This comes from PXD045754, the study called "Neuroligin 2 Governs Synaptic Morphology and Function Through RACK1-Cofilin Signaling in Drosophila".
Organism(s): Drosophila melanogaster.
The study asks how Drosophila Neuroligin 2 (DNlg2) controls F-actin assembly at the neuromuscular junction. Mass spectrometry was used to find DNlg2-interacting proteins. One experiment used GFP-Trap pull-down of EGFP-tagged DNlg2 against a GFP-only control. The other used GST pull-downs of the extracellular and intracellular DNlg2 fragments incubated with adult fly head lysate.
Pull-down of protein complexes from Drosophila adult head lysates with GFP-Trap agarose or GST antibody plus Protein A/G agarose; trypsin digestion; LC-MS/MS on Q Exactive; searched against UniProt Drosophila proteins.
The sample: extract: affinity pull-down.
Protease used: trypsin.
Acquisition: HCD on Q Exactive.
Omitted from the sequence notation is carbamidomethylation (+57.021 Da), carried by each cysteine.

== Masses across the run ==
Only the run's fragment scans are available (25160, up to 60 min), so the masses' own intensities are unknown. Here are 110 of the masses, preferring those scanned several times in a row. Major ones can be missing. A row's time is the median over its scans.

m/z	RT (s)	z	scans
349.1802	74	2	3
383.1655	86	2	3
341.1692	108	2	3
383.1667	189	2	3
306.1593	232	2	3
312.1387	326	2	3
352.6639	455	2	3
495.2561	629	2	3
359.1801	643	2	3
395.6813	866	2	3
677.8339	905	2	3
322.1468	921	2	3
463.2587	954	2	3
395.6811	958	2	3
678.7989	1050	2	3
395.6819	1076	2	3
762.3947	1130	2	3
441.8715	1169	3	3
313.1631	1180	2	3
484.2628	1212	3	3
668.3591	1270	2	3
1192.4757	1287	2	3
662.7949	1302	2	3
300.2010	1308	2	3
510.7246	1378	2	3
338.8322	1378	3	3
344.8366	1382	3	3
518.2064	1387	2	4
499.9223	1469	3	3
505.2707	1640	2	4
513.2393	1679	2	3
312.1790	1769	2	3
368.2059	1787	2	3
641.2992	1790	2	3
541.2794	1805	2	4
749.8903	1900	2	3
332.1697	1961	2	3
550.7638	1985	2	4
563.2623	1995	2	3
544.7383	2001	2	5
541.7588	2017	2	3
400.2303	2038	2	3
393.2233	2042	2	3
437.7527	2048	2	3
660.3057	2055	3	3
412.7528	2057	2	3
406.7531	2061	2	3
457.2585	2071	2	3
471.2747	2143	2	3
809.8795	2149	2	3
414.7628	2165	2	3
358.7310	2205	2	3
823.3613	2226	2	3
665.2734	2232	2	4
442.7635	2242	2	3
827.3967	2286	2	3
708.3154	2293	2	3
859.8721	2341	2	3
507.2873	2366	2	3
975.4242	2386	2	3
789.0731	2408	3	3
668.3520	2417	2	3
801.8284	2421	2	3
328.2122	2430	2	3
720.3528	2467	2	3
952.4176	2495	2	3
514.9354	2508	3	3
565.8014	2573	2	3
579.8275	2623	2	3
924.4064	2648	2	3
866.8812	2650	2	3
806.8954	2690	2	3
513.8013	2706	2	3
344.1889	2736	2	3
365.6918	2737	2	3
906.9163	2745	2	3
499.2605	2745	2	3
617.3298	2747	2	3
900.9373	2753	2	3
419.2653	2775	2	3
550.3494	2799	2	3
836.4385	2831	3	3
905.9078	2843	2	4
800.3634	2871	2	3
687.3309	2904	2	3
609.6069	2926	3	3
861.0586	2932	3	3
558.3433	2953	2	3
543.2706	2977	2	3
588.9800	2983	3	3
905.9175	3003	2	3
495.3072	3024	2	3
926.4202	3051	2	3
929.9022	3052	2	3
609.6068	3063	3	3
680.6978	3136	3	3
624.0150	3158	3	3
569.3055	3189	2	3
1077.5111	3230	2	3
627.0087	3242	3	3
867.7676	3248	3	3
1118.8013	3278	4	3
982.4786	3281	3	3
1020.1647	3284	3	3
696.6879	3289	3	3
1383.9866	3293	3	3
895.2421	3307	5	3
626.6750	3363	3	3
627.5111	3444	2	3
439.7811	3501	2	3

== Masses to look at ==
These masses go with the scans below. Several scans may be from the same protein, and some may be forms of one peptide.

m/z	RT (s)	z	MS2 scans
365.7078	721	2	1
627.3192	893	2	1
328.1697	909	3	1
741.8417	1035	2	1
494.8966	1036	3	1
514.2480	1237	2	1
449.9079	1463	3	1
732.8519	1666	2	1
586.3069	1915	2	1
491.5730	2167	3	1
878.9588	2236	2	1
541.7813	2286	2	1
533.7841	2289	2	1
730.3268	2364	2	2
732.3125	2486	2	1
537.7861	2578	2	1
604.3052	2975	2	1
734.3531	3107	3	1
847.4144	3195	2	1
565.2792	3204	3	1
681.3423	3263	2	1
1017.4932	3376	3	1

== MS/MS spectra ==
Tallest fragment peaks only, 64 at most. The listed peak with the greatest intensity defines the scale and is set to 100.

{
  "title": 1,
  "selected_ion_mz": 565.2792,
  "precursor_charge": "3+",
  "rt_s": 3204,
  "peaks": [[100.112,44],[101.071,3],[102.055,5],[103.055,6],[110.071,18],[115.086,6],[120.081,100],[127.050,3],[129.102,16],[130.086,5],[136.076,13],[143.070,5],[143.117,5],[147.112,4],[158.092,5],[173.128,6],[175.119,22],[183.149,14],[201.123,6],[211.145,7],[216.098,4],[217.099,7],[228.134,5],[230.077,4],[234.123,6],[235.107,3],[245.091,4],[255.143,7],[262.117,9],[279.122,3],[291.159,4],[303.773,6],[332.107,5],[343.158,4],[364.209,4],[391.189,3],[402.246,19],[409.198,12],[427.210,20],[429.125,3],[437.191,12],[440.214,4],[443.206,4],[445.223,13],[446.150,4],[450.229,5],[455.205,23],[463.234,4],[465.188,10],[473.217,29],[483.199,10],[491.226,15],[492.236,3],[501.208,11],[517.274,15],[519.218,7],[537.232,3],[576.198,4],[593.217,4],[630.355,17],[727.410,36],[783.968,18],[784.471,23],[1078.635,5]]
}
Potential peptides:
#1 FNTDDINFPIDNLR (confidence 99%)
From: Sodium/potassium-transporting ATPase subunit alpha (Atpalpha, P13607)
Labelled peaks:
- y1, 175.12
- y3, 402.25
- y4, 517.27
- y5, 630.36
- y6, 727.41
- y6 2+, 364.21
- b2, 262.12
- b5, 593.22
- y1-NH3, 158.09
- b2-NH3, 245.09
- b5-NH3, 576.20
- a2, 234.12
- internal TDD, 332.11
- internal DIN, 343.16
- internal PIDN, 440.21
- internal NTDD, 446.15
- immonium F, 120.08

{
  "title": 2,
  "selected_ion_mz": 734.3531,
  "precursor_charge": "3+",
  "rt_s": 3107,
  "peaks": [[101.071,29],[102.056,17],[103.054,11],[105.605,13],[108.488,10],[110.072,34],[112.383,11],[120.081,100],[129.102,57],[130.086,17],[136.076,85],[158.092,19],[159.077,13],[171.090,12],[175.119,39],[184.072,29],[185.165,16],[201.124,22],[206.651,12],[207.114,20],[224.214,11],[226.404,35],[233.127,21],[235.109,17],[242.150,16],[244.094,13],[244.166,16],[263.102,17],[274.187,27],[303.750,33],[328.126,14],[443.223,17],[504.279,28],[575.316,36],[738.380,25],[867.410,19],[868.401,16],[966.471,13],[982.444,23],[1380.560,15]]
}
Potential peptides:
#1 LQNSVQDLSSFDEYATEVR (confidence 99%)
From: V-type proton ATPase subunit H (VhaSFD, Q9V3J1)
Labelled peaks:
- y1, 175.12
- y2, 274.19
- y4, 504.28
- y5, 575.32
- y6, 738.38
- y7, 867.41
- y8, 982.44
- b2, 242.15
- b4, 443.22
- y1-NH3, 158.09
- internal LS, 201.12
- internal SF-CO, 207.11
- internal SF, 235.11
- internal QD, 244.09
- internal FD, 263.10
- immonium Q, 101.07
- immonium E, 102.06
- immonium F, 120.08
- immonium Y, 136.08

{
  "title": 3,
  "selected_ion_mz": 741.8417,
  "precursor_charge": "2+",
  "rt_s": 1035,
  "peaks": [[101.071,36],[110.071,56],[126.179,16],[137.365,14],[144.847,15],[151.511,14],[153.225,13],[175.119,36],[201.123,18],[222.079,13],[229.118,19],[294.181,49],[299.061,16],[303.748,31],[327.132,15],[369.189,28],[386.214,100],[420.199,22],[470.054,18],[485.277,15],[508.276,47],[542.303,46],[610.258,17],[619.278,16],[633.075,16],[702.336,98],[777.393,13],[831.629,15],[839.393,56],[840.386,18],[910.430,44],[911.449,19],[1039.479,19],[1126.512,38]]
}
Potential peptides:
#1 LDQSEAHCGVPNR (confidence 99%)
From: Larval serum protein 2 (Lsp2, Q24388)
Labelled peaks:
- y1, 175.12
- y3, 386.21
- y4, 485.28
- y5, 542.30
- y6, 702.34
- y7, 839.39
- y7 2+, 420.20
- y8, 910.43
- y9, 1039.48
- y10, 1126.51
- b2, 229.12
- y3-NH3, 369.19
- y11-NH3 2+, 619.28
- a2, 201.12
- immonium Q, 101.07
- immonium H, 110.07

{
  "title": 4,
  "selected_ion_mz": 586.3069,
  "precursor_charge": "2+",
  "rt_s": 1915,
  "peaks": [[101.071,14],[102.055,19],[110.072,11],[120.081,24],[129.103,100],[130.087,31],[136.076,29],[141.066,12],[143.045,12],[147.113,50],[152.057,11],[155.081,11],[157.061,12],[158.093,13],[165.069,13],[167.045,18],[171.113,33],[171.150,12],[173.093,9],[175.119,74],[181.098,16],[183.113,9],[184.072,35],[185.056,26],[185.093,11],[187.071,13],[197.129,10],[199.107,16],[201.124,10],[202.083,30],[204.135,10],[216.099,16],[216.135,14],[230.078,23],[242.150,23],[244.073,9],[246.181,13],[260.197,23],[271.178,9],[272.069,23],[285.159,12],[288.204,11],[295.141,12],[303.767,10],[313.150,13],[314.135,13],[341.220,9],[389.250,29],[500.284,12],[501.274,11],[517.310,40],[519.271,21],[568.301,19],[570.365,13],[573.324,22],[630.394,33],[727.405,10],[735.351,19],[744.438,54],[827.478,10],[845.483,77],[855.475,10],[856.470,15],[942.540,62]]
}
Potential peptides:
#1 NDPTNLQTLR (confidence 99%)
From: Chaoptin (chp, P12024)
Labelled peaks:
- y1, 175.12
- y2, 288.20
- y3, 389.25
- y4, 517.31
- y5, 630.39
- y6, 744.44
- y7, 845.48
- y8, 942.54
- b2, 230.08
- y1-NH3, 158.09
- y2-NH3, 271.18
- y4-NH3, 500.28
- y6-NH3, 727.41
- y7-H2O, 827.48
- a2, 202.08
- internal PTN-H2O, 295.14
- internal PTN, 313.15
- internal DPT, 314.14
- immonium Q, 101.07

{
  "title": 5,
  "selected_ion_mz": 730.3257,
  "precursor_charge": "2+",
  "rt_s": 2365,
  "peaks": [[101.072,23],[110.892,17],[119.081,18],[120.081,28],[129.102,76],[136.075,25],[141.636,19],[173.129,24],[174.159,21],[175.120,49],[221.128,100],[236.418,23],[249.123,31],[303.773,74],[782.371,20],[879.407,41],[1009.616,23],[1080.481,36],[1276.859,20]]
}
Potential peptides:
#1 TFMNSPCQVYGR (confidence 90%)
From: Chaoptin (chp, P12024)
Labelled peaks:
- y1, 175.12
- y6, 782.37
- y7, 879.41
- y9, 1080.48
- b2, 249.12
- a2, 221.13
- immonium Q, 101.07
- immonium F, 120.08
- immonium Y, 136.08

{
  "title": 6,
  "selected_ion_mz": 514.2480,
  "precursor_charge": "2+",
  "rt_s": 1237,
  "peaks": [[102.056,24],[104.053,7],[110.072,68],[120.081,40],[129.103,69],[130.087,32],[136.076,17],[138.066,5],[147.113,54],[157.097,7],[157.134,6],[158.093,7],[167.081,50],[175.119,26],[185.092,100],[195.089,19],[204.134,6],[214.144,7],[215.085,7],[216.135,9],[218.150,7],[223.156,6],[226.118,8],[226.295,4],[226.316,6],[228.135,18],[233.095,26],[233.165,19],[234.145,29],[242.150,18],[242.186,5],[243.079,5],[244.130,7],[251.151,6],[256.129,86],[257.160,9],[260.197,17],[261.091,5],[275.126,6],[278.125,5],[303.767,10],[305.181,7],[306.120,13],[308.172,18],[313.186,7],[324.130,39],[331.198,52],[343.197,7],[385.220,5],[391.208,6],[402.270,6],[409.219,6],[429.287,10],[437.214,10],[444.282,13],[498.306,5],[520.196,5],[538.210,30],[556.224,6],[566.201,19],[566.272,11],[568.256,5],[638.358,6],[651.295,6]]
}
Potential peptides:
#1 EMEGHLPSK (confidence 95%)
From: Chaoptin (chp, P12024)
Labelled peaks:
- y1, 147.11
- y2, 234.15
- y3, 331.20
- y4, 444.28
- y6, 638.36
- b2, 261.09
- y1-H2O, 129.10
- y1-NH3, 130.09
- y2-H2O, 216.14
- y3-H2O, 313.19
- b2-H2O, 243.08
- b5-H2O, 566.20
- a1, 102.06
- a2, 233.10
- internal EGH-H2O, 306.12
- internal GHL, 308.17
- internal EGH, 324.13
- internal EGHL, 437.21
- immonium M, 104.05
- immonium H, 110.07

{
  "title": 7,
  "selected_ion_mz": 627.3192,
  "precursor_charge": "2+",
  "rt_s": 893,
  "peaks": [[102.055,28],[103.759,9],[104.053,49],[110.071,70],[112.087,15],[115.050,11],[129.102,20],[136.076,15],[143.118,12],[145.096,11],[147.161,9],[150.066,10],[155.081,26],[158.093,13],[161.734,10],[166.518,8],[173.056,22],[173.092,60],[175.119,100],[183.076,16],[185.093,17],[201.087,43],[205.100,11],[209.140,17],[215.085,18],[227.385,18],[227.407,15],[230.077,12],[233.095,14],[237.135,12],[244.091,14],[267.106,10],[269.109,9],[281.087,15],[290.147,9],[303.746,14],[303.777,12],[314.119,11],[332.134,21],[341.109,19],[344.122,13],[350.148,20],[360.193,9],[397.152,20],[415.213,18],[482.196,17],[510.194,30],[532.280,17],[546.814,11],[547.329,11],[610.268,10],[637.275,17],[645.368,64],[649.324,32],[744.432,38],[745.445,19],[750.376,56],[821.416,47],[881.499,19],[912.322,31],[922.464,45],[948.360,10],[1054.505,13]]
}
Potential peptides:
#1 GGEEHVLNKDR (confidence 90%)
From: Larval serum protein 2 (Lsp2, Q24388)
Labelled peaks:
- y1, 175.12
- y2, 290.15
- y4, 532.28
- y5, 645.37
- y6, 744.43
- y7, 881.50
- b2, 115.05
- b3, 244.09
- b5, 510.19
- y1-NH3, 158.09
- a5, 482.20
- immonium E, 102.06
- immonium H, 110.07
- immonium R-NH3, 112.09

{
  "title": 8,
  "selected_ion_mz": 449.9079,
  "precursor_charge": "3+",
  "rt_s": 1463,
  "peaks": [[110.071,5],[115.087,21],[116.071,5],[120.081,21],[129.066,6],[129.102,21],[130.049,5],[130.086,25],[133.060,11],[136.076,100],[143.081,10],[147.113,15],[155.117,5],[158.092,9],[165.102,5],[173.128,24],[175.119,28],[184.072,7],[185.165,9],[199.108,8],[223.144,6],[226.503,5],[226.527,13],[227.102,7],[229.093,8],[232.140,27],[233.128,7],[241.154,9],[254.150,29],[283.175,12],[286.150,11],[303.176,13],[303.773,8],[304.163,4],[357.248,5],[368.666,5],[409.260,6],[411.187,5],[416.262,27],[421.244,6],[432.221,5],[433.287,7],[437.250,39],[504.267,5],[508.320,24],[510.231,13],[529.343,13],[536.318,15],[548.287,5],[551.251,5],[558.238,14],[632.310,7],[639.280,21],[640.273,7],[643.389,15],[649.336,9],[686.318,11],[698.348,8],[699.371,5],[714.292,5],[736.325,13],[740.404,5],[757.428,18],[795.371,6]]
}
Potential peptides: no reliable match

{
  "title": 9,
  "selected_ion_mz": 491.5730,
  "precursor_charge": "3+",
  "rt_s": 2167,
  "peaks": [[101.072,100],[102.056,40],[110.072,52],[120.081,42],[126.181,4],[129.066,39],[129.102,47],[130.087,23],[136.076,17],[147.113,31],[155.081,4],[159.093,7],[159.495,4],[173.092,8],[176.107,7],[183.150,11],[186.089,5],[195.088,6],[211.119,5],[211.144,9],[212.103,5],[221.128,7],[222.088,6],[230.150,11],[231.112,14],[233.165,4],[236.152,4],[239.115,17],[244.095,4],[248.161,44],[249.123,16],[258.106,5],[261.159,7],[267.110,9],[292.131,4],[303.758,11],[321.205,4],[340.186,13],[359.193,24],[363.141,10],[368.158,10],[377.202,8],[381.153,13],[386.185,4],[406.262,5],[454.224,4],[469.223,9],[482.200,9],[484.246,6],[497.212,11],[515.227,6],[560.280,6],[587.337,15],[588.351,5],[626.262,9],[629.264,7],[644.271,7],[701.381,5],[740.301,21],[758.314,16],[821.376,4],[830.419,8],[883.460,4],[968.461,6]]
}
Potential peptides:
#1 GAEFTHENPLETK (confidence 99%)
From: Sodium/potassium-transporting ATPase subunit alpha (Atpalpha, P13607)
Labelled peaks:
- y1, 147.11
- y2, 248.16
- y3, 377.20
- y5, 587.34
- y6, 701.38
- y7, 830.42
- y8 2+, 484.25
- b2, 129.07
- b3, 258.11
- y1-H2O, 129.10
- y1-NH3, 130.09
- y2-H2O, 230.15
- y3-H2O, 359.19
- a2, 101.07
- internal PL-CO, 183.15
- internal TH-CO, 211.12
- internal PL, 211.14
- internal NP, 212.10
- internal FT-CO, 221.13
- internal FT-H2O, 231.11
- internal TH, 239.12
- internal FT, 249.12
- internal HE, 267.11
- internal PLE, 340.19
- internal HEN-H2O, 363.14
- internal THE, 368.16
- internal HEN, 381.15
- internal THEN, 482.20
- internal EFTH, 515.23
- immonium E, 102.06
- immonium H, 110.07
- immonium F, 120.08

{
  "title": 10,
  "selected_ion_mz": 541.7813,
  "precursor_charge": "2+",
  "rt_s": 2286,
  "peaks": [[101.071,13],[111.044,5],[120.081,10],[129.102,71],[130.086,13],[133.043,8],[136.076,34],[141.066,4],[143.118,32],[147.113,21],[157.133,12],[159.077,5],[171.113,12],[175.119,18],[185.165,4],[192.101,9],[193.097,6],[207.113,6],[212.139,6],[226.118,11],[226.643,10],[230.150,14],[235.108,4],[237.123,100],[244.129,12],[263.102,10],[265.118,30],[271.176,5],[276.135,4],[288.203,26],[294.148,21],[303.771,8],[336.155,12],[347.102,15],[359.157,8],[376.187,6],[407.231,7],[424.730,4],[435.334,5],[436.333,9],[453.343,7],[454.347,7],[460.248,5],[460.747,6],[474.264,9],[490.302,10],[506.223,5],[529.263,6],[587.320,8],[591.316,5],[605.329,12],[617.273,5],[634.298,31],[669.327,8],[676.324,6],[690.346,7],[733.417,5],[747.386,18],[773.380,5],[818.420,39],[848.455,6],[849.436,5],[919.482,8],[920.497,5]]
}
Potential peptides:
#1 VADKDFLM(ox)K (confidence 99%)
From: Larval serum protein 2 (Lsp2, Q24388)
Labelled peaks:
- y1, 147.11
- y2, 294.15
- y3, 407.23
- y5, 669.33
- b2, 171.11
- b5, 529.26
- b6, 676.32
- y1-H2O, 129.10
- y1-NH3, 130.09
- y2-CH4SO, 230.15
- y2-H2O, 276.14
- y4-CH4SO, 490.30
- y5-CH4SO, 605.33
- y7-CH4SO, 848.46
- y8-CH4SO, 919.48
- a2, 143.12
- immonium F, 120.08

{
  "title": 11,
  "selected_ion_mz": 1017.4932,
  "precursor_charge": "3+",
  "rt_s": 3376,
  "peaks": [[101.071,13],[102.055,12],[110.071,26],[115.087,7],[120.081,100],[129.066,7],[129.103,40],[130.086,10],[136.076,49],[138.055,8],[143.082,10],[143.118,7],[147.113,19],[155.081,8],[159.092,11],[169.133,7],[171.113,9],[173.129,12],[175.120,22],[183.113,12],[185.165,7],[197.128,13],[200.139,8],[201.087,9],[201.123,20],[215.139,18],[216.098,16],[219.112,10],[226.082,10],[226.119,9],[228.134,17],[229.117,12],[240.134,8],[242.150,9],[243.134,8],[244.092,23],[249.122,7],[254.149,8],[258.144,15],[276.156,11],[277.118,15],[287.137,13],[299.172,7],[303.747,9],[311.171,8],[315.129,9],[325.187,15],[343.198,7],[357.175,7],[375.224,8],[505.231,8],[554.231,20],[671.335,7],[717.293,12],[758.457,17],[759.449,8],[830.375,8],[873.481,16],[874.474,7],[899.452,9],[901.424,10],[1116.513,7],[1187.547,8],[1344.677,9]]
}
Potential peptides: none found

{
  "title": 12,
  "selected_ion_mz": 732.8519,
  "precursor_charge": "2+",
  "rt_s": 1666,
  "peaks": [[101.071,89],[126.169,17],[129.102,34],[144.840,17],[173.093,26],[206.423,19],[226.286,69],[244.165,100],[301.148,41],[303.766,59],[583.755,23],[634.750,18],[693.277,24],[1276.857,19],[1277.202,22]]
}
Potential peptides:
#1 TAQVETSGGQFDPK (confidence 60%)
From: Protein 4.1 homolog (cora, Q9V8R9), if the peptide is right
Labelled peaks:
- y2, 244.17
- b2, 173.09
- b3, 301.15
- y1-H2O, 129.10
- immonium Q, 101.07

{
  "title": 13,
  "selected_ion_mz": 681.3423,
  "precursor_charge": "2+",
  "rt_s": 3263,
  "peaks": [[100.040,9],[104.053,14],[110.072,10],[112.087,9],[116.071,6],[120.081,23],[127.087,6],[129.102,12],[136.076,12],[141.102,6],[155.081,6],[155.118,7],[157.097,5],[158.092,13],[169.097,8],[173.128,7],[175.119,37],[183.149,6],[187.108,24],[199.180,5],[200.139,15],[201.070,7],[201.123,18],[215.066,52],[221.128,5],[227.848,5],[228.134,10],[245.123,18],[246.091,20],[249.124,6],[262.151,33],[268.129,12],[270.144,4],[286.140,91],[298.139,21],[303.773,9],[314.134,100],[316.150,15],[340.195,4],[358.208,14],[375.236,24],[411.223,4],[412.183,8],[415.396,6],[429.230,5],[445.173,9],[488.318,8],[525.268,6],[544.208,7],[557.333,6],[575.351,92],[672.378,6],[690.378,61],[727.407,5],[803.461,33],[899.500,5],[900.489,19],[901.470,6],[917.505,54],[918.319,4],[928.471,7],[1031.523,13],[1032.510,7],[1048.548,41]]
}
Potential peptides:
#1 (ac)-GDVMNIDSIISR (confidence 99%)
From: Serine/threonine-protein phosphatase alpha-2 isoform (Pp1-87B, P12982)
Labelled peaks:
- y1, 175.12
- y2, 262.15
- y3, 375.24
- y4, 488.32
- y5, 575.35
- y6, 690.38
- y7, 803.46
- y8, 917.51
- y9, 1048.55
- b1, 100.04
- b2, 215.07
- b3, 314.13
- b4, 445.17
- y1-NH3, 158.09
- y2-NH3, 245.12
- y3-NH3, 358.21
- y8-H2O, 899.50
- y9-NH3, 1031.52
- a3, 286.14
- internal SI-CO, 173.13
- internal NI-CO, 200.14
- internal SI, 201.12
- internal NI, 228.13
- internal MN, 246.09
- internal IDS-H2O, 298.14
- internal IDS, 316.15
- immonium M, 104.05
- immonium R-NH3, 112.09

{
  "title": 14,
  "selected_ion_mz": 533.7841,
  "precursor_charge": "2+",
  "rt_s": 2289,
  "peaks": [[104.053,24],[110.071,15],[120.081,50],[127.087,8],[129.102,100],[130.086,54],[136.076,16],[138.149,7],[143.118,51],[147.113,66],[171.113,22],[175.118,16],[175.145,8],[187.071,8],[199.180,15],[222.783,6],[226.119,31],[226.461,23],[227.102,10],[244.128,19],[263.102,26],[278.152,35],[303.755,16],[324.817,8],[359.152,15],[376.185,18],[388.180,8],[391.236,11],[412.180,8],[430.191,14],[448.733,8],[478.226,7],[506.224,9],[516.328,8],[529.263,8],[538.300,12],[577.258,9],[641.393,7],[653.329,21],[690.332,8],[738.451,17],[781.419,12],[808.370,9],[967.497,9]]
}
Relative to scan 10, this peptide measures about 15.99 Da lighter. The peaks in common include that scan's b2, b5 and y1. Moved by the same mass: scan 10's y2 to 278.15, y3 to 391.24, y5 to 653.33.
Potential peptides:
#1 VADKDFLMK (confidence 99%)
From: Larval serum protein 2 (Lsp2, Q24388)
Labelled peaks:
- y1, 147.11
- y2, 278.15
- y3, 391.24
- y4, 538.30
- y5, 653.33
- y6, 781.42
- y7 2+, 448.73
- y8, 967.50
- b2, 171.11
- b5, 529.26
- y1-H2O, 129.10
- y1-NH3, 130.09
- a2, 143.12
- internal AD, 187.07
- internal DK, 244.13
- internal DF, 263.10
- internal DKD, 359.15
- internal DFL, 376.19
- internal ADKD, 430.19
- internal DKDF, 506.22
- immonium M, 104.05
- immonium F, 120.08

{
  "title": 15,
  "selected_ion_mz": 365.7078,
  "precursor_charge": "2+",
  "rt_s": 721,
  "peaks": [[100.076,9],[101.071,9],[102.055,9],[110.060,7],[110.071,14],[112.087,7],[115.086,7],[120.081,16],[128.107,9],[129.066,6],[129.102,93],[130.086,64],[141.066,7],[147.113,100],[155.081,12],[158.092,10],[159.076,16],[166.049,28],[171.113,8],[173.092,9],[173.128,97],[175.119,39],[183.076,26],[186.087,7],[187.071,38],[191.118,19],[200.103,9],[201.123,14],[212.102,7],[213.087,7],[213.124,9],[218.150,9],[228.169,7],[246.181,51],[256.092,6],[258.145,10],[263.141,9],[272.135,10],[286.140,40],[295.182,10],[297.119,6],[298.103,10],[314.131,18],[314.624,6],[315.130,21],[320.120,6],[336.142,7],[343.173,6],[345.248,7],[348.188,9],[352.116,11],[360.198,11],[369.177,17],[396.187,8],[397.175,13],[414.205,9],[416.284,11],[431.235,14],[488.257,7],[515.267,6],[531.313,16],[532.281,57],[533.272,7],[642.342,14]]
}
Potential peptides:
#1 AQDAVVK (confidence 98%)
From: Larval serum protein 2 (Lsp2, Q24388)
Labelled peaks:
- y1, 147.11
- y2, 246.18
- y3, 345.25
- y4, 416.28
- y5, 531.31
- b2, 200.10
- b3, 315.13
- y1-H2O, 129.10
- y1-NH3, 130.09
- y2-H2O, 228.17
- y6-NH3, 642.34
- b2-NH3, 183.08
- b3-H2O, 297.12
- b3-NH3, 298.10
- internal DAV, 286.14
- immonium Q, 101.07

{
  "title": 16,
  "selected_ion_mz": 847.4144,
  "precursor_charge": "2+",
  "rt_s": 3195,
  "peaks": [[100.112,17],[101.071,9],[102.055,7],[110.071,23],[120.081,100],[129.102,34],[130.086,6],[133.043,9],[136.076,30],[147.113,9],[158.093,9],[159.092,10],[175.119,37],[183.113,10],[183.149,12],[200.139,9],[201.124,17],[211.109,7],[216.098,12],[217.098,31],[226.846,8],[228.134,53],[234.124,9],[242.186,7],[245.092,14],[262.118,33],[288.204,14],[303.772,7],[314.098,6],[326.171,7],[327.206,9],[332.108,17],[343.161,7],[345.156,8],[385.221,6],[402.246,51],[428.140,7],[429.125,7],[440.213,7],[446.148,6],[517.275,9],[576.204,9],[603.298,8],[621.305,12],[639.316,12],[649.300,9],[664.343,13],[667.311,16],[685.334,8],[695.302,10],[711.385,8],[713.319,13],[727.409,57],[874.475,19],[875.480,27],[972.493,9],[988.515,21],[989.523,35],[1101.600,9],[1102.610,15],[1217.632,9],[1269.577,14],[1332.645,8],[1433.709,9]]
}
The same neutral mass as scan 1, in a different charge state and at about the same time. Shared peaks include scan 1's b2, y1, y3, y4 and y6.
Potential peptides:
#1 FNTDDINFPIDNLR (confidence 99%)
From: Sodium/potassium-transporting ATPase subunit alpha (Atpalpha, P13607)
Labelled peaks:
- y1, 175.12
- y2, 288.20
- y3, 402.25
- y4, 517.28
- y6, 727.41
- y7, 874.48
- y8, 988.52
- y9, 1101.60
- b2, 262.12
- y1-NH3, 158.09
- y3-NH3, 385.22
- b2-NH3, 245.09
- b3-H2O, 345.16
- a2, 234.12
- internal TDD-H2O, 314.10
- internal PID, 326.17
- internal TDD, 332.11
- internal DIN, 343.16
- internal PIDN, 440.21
- internal NTDD, 446.15
- immonium F, 120.08

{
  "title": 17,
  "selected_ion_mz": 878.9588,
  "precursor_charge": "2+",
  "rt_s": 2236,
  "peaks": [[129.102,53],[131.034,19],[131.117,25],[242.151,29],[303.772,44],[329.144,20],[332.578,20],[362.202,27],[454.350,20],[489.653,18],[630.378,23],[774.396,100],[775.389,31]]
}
Potential peptides:
#1 LQGSAVDAAAVPLSDSQK (confidence 60%)
From: Protein 4.1 homolog (cora, Q9V8R9), if the peptide is right
Labelled peaks:
- y3, 362.20
- y7, 774.40
- b2, 242.15
- y1-H2O, 129.10
- internal DAAA, 329.14

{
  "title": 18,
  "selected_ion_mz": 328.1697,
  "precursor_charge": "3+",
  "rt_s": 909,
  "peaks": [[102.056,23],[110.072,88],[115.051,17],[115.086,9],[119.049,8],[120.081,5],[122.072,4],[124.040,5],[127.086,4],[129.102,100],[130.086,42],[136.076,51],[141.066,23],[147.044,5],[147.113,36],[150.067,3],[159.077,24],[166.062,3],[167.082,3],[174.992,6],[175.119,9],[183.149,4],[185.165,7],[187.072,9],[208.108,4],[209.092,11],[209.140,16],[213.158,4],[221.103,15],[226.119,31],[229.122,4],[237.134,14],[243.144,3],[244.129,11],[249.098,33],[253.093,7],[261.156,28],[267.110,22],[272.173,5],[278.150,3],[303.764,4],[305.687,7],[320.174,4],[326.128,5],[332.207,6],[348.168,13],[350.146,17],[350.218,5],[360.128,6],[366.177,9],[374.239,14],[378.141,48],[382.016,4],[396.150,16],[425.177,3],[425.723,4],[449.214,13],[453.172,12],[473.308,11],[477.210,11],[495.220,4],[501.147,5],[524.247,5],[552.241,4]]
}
Against scan 7, this peptide measures about 271.14 Da lighter. Recurring here: that scan's b2. Moved by the same mass: scan 7's y5 to 374.24 (y3 here), y6 to 473.31 (y4 here).
Potential peptides:
#1 GGEEHVLNK (confidence 99%)
From: Larval serum protein 2 (Lsp2, Q24388)
Labelled peaks:
- y1, 147.11
- y2, 261.16
- y3, 374.24
- y4, 473.31
- y5 2+, 305.69
- b2, 115.05
- y1-H2O, 129.10
- y1-NH3, 130.09
- y2-H2O, 243.14
- y2-NH3, 244.13
- y7-H2O 2+, 425.72
- internal EHV-H2O, 348.17
- internal HVL, 350.22
- internal EHV, 366.18
- internal EEH-H2O, 378.14
- internal EEH, 396.15
- internal GEEH, 453.17
- internal EEHV, 495.22
- immonium E, 102.06
- immonium H, 110.07

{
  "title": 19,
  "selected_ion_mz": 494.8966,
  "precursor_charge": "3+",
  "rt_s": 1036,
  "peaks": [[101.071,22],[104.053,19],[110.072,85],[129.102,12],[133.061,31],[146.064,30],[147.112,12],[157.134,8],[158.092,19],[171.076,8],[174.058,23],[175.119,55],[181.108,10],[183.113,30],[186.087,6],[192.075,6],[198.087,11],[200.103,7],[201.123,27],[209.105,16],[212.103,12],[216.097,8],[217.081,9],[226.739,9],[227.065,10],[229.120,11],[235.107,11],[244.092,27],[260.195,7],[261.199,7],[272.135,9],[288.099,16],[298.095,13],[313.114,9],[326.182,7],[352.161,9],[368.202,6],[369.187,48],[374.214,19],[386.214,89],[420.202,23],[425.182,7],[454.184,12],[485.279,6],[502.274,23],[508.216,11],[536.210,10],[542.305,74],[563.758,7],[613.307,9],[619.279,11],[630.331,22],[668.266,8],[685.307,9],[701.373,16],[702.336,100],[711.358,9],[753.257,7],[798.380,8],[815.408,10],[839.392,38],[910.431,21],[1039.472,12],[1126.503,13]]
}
Same neutral mass as scan 3, at another charge and at about the same time. Recurring here: that scan's y4, y5, y6, y7, y7 2+, y8, y9 and y10.
Potential peptides:
#1 LDQSEAHCGVPNR (confidence 99%)
From: Larval serum protein 2 (Lsp2, Q24388)
Labelled peaks:
- y1, 175.12
- y3, 386.21
- y4, 485.28
- y5, 542.31
- y6, 702.34
- y7, 839.39
- y7 2+, 420.20
- y8, 910.43
- y9, 1039.47
- y10, 1126.50
- y10 2+, 563.76
- y12 2+, 685.31
- b2, 229.12
- y1-NH3, 158.09
- y2-NH3, 272.14
- y3-H2O, 368.20
- y3-NH3, 369.19
- y11-NH3 2+, 619.28
- a2, 201.12
- internal AH-CO, 181.11
- internal QS-H2O, 198.09
- internal AH, 209.11
- internal PN, 212.10
- internal QS, 216.10
- internal SE, 217.08
- internal DQ, 244.09
- internal HC, 298.10
- internal HCGV, 454.18
- immonium Q, 101.07
- immonium H, 110.07

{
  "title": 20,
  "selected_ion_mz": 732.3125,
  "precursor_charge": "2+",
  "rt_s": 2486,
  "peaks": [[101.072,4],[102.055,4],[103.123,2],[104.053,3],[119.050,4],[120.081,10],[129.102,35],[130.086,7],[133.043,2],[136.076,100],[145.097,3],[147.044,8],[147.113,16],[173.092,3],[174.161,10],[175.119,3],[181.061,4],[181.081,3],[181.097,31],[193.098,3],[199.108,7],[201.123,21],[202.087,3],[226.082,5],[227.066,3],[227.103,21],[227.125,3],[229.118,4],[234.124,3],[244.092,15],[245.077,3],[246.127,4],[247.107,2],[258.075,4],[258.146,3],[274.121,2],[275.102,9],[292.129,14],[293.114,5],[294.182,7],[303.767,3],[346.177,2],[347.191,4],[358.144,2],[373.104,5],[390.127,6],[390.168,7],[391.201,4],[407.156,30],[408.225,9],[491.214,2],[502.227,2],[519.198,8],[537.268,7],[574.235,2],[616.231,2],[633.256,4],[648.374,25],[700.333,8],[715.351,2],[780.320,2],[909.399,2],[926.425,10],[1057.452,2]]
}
Potential peptides:
#1 YQDMPEYENFK (confidence 99%)
From: Protein transport protein SEC23 (Sec23, A0A0B4K5Z8)
Labelled peaks:
- y1, 147.11
- y2, 294.18
- y3, 408.23
- y4, 537.27
- y5, 700.33
- y7, 926.43
- b2, 292.13
- b3, 407.16
- y1-H2O, 129.10
- y1-NH3, 130.09
- y3-NH3, 391.20
- y7-NH3, 909.40
- b2-H2O, 274.12
- b2-NH3, 275.10
- b3-NH3, 390.13
- internal PE-CO, 199.11
- internal PE, 227.10
- internal QD, 244.09
- internal EY, 293.11
- internal MPE, 358.14
- internal PEY, 390.17
- internal PEYEN, 633.26
- internal PEYENF, 780.32
- immonium Q, 101.07
- immonium E, 102.06
- immonium M, 104.05
- immonium F, 120.08
- immonium Y, 136.08

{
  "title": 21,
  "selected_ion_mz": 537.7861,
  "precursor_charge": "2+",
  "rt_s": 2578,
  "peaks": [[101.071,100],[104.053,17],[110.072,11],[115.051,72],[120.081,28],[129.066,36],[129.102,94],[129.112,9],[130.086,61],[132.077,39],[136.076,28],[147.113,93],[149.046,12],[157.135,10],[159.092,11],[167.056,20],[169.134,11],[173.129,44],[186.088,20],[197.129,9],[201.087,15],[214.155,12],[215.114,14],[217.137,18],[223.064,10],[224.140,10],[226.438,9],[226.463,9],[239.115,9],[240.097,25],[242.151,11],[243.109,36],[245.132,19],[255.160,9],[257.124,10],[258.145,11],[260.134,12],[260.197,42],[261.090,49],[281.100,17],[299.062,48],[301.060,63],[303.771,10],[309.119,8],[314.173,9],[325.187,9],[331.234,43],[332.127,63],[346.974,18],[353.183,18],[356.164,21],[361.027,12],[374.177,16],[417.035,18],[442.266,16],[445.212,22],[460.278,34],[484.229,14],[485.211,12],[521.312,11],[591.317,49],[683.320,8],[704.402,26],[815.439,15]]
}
Potential peptides:
#1 GGQQLMEALK (confidence 99%)
From: Chaoptin (chp, P12024)
Labelled peaks:
- y1, 147.11
- y2, 260.20
- y3, 331.23
- y4, 460.28
- y5, 591.32
- y6, 704.40
- b2, 115.05
- b3, 243.11
- y1-H2O, 129.10
- y1-NH3, 130.09
- y4-H2O, 442.27
- y7-NH3, 815.44
- a3, 215.11
- internal EAL, 314.17
- internal MEA, 332.13
- internal LME-H2O, 356.16
- internal LME, 374.18
- internal LMEA, 445.21
- immonium Q, 101.07
- immonium M, 104.05

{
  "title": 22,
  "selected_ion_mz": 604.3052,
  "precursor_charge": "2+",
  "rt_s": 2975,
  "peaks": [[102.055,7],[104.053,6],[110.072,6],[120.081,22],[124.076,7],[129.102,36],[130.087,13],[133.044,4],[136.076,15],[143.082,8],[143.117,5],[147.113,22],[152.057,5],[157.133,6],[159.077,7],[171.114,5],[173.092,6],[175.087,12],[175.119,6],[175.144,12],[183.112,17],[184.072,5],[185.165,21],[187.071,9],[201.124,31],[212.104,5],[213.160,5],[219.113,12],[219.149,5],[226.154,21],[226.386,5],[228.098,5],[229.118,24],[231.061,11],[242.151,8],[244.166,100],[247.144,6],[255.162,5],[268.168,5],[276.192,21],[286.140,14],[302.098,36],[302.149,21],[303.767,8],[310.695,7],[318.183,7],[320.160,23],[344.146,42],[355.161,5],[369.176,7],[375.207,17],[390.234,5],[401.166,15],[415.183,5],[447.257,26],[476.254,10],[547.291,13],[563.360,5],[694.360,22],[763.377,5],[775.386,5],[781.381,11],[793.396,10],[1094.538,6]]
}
Potential peptides:
#1 IDDAVFATMPK (confidence 99%)
From: Chaoptin (chp, P12024)
Labelled peaks:
- y1, 147.11
- y2, 244.17
- y3, 375.21
- y4, 476.25
- y5, 547.29
- y6, 694.36
- b2, 229.12
- b3, 344.15
- b4, 415.18
- y1-H2O, 129.10
- y1-NH3, 130.09
- y2-H2O, 226.15
- a2, 201.12
- internal DAV, 286.14
- internal DDA, 302.10
- internal FAT-H2O, 302.15
- internal AVF, 318.18
- internal FAT, 320.16
- internal DDAV, 401.17
- immonium M, 104.05
- immonium F, 120.08

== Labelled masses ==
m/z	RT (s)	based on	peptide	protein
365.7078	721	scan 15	AQDAVVK	Lsp2
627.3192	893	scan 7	GGEEHVLNKDR	Lsp2
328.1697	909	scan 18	GGEEHVLNK	Lsp2
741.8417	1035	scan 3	LDQSEAHCGVPNR	Lsp2
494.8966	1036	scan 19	LDQSEAHCGVPNR	Lsp2
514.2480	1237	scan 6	EMEGHLPSK	chp
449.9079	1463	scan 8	not assigned	-
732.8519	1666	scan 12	TAQVETSGGQFDPK (uncertain)	cora, if the peptide is right
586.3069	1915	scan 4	NDPTNLQTLR	chp
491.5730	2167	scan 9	GAEFTHENPLETK	Atpalpha
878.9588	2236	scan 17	LQGSAVDAAAVPLSDSQK (uncertain)	cora, if the peptide is right
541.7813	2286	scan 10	VADKDFLM(ox)K	Lsp2
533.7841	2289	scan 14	VADKDFLMK	Lsp2
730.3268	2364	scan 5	TFMNSPCQVYGR	chp
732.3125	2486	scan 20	YQDMPEYENFK	Sec23
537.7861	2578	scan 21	GGQQLMEALK	chp
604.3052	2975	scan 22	IDDAVFATMPK	chp
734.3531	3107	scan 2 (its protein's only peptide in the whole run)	LQNSVQDLSSFDEYATEVR	VhaSFD (rests on one peptide)
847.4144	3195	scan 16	FNTDDINFPIDNLR	Atpalpha
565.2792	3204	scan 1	FNTDDINFPIDNLR	Atpalpha
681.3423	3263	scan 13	(ac)-GDVMNIDSIISR	Pp1-87B
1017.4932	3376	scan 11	not assigned	-

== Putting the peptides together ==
- Scans 1, 9 and 16: 2 peptides of Sodium/potassium-transporting ATPase subunit alpha (Atpalpha, P13607). These scans cover residues 246-258 and 589-602 of its 1041 residues.
- Scans 3, 7, 10, 14, 15, 18 and 19: 5 peptides of Larval serum protein 2 (Lsp2, Q24388). These scans cover residues 28-36, 244-254, 518-524 and 600-612 of its 701 residues.
- Scans 4, 5, 6, 21 and 22: 5 peptides of Chaoptin (chp, P12024). These scans cover residues 412-421, 893-903, 1111-1119, 1246-1257 and 1276-1285 of its 1315 residues.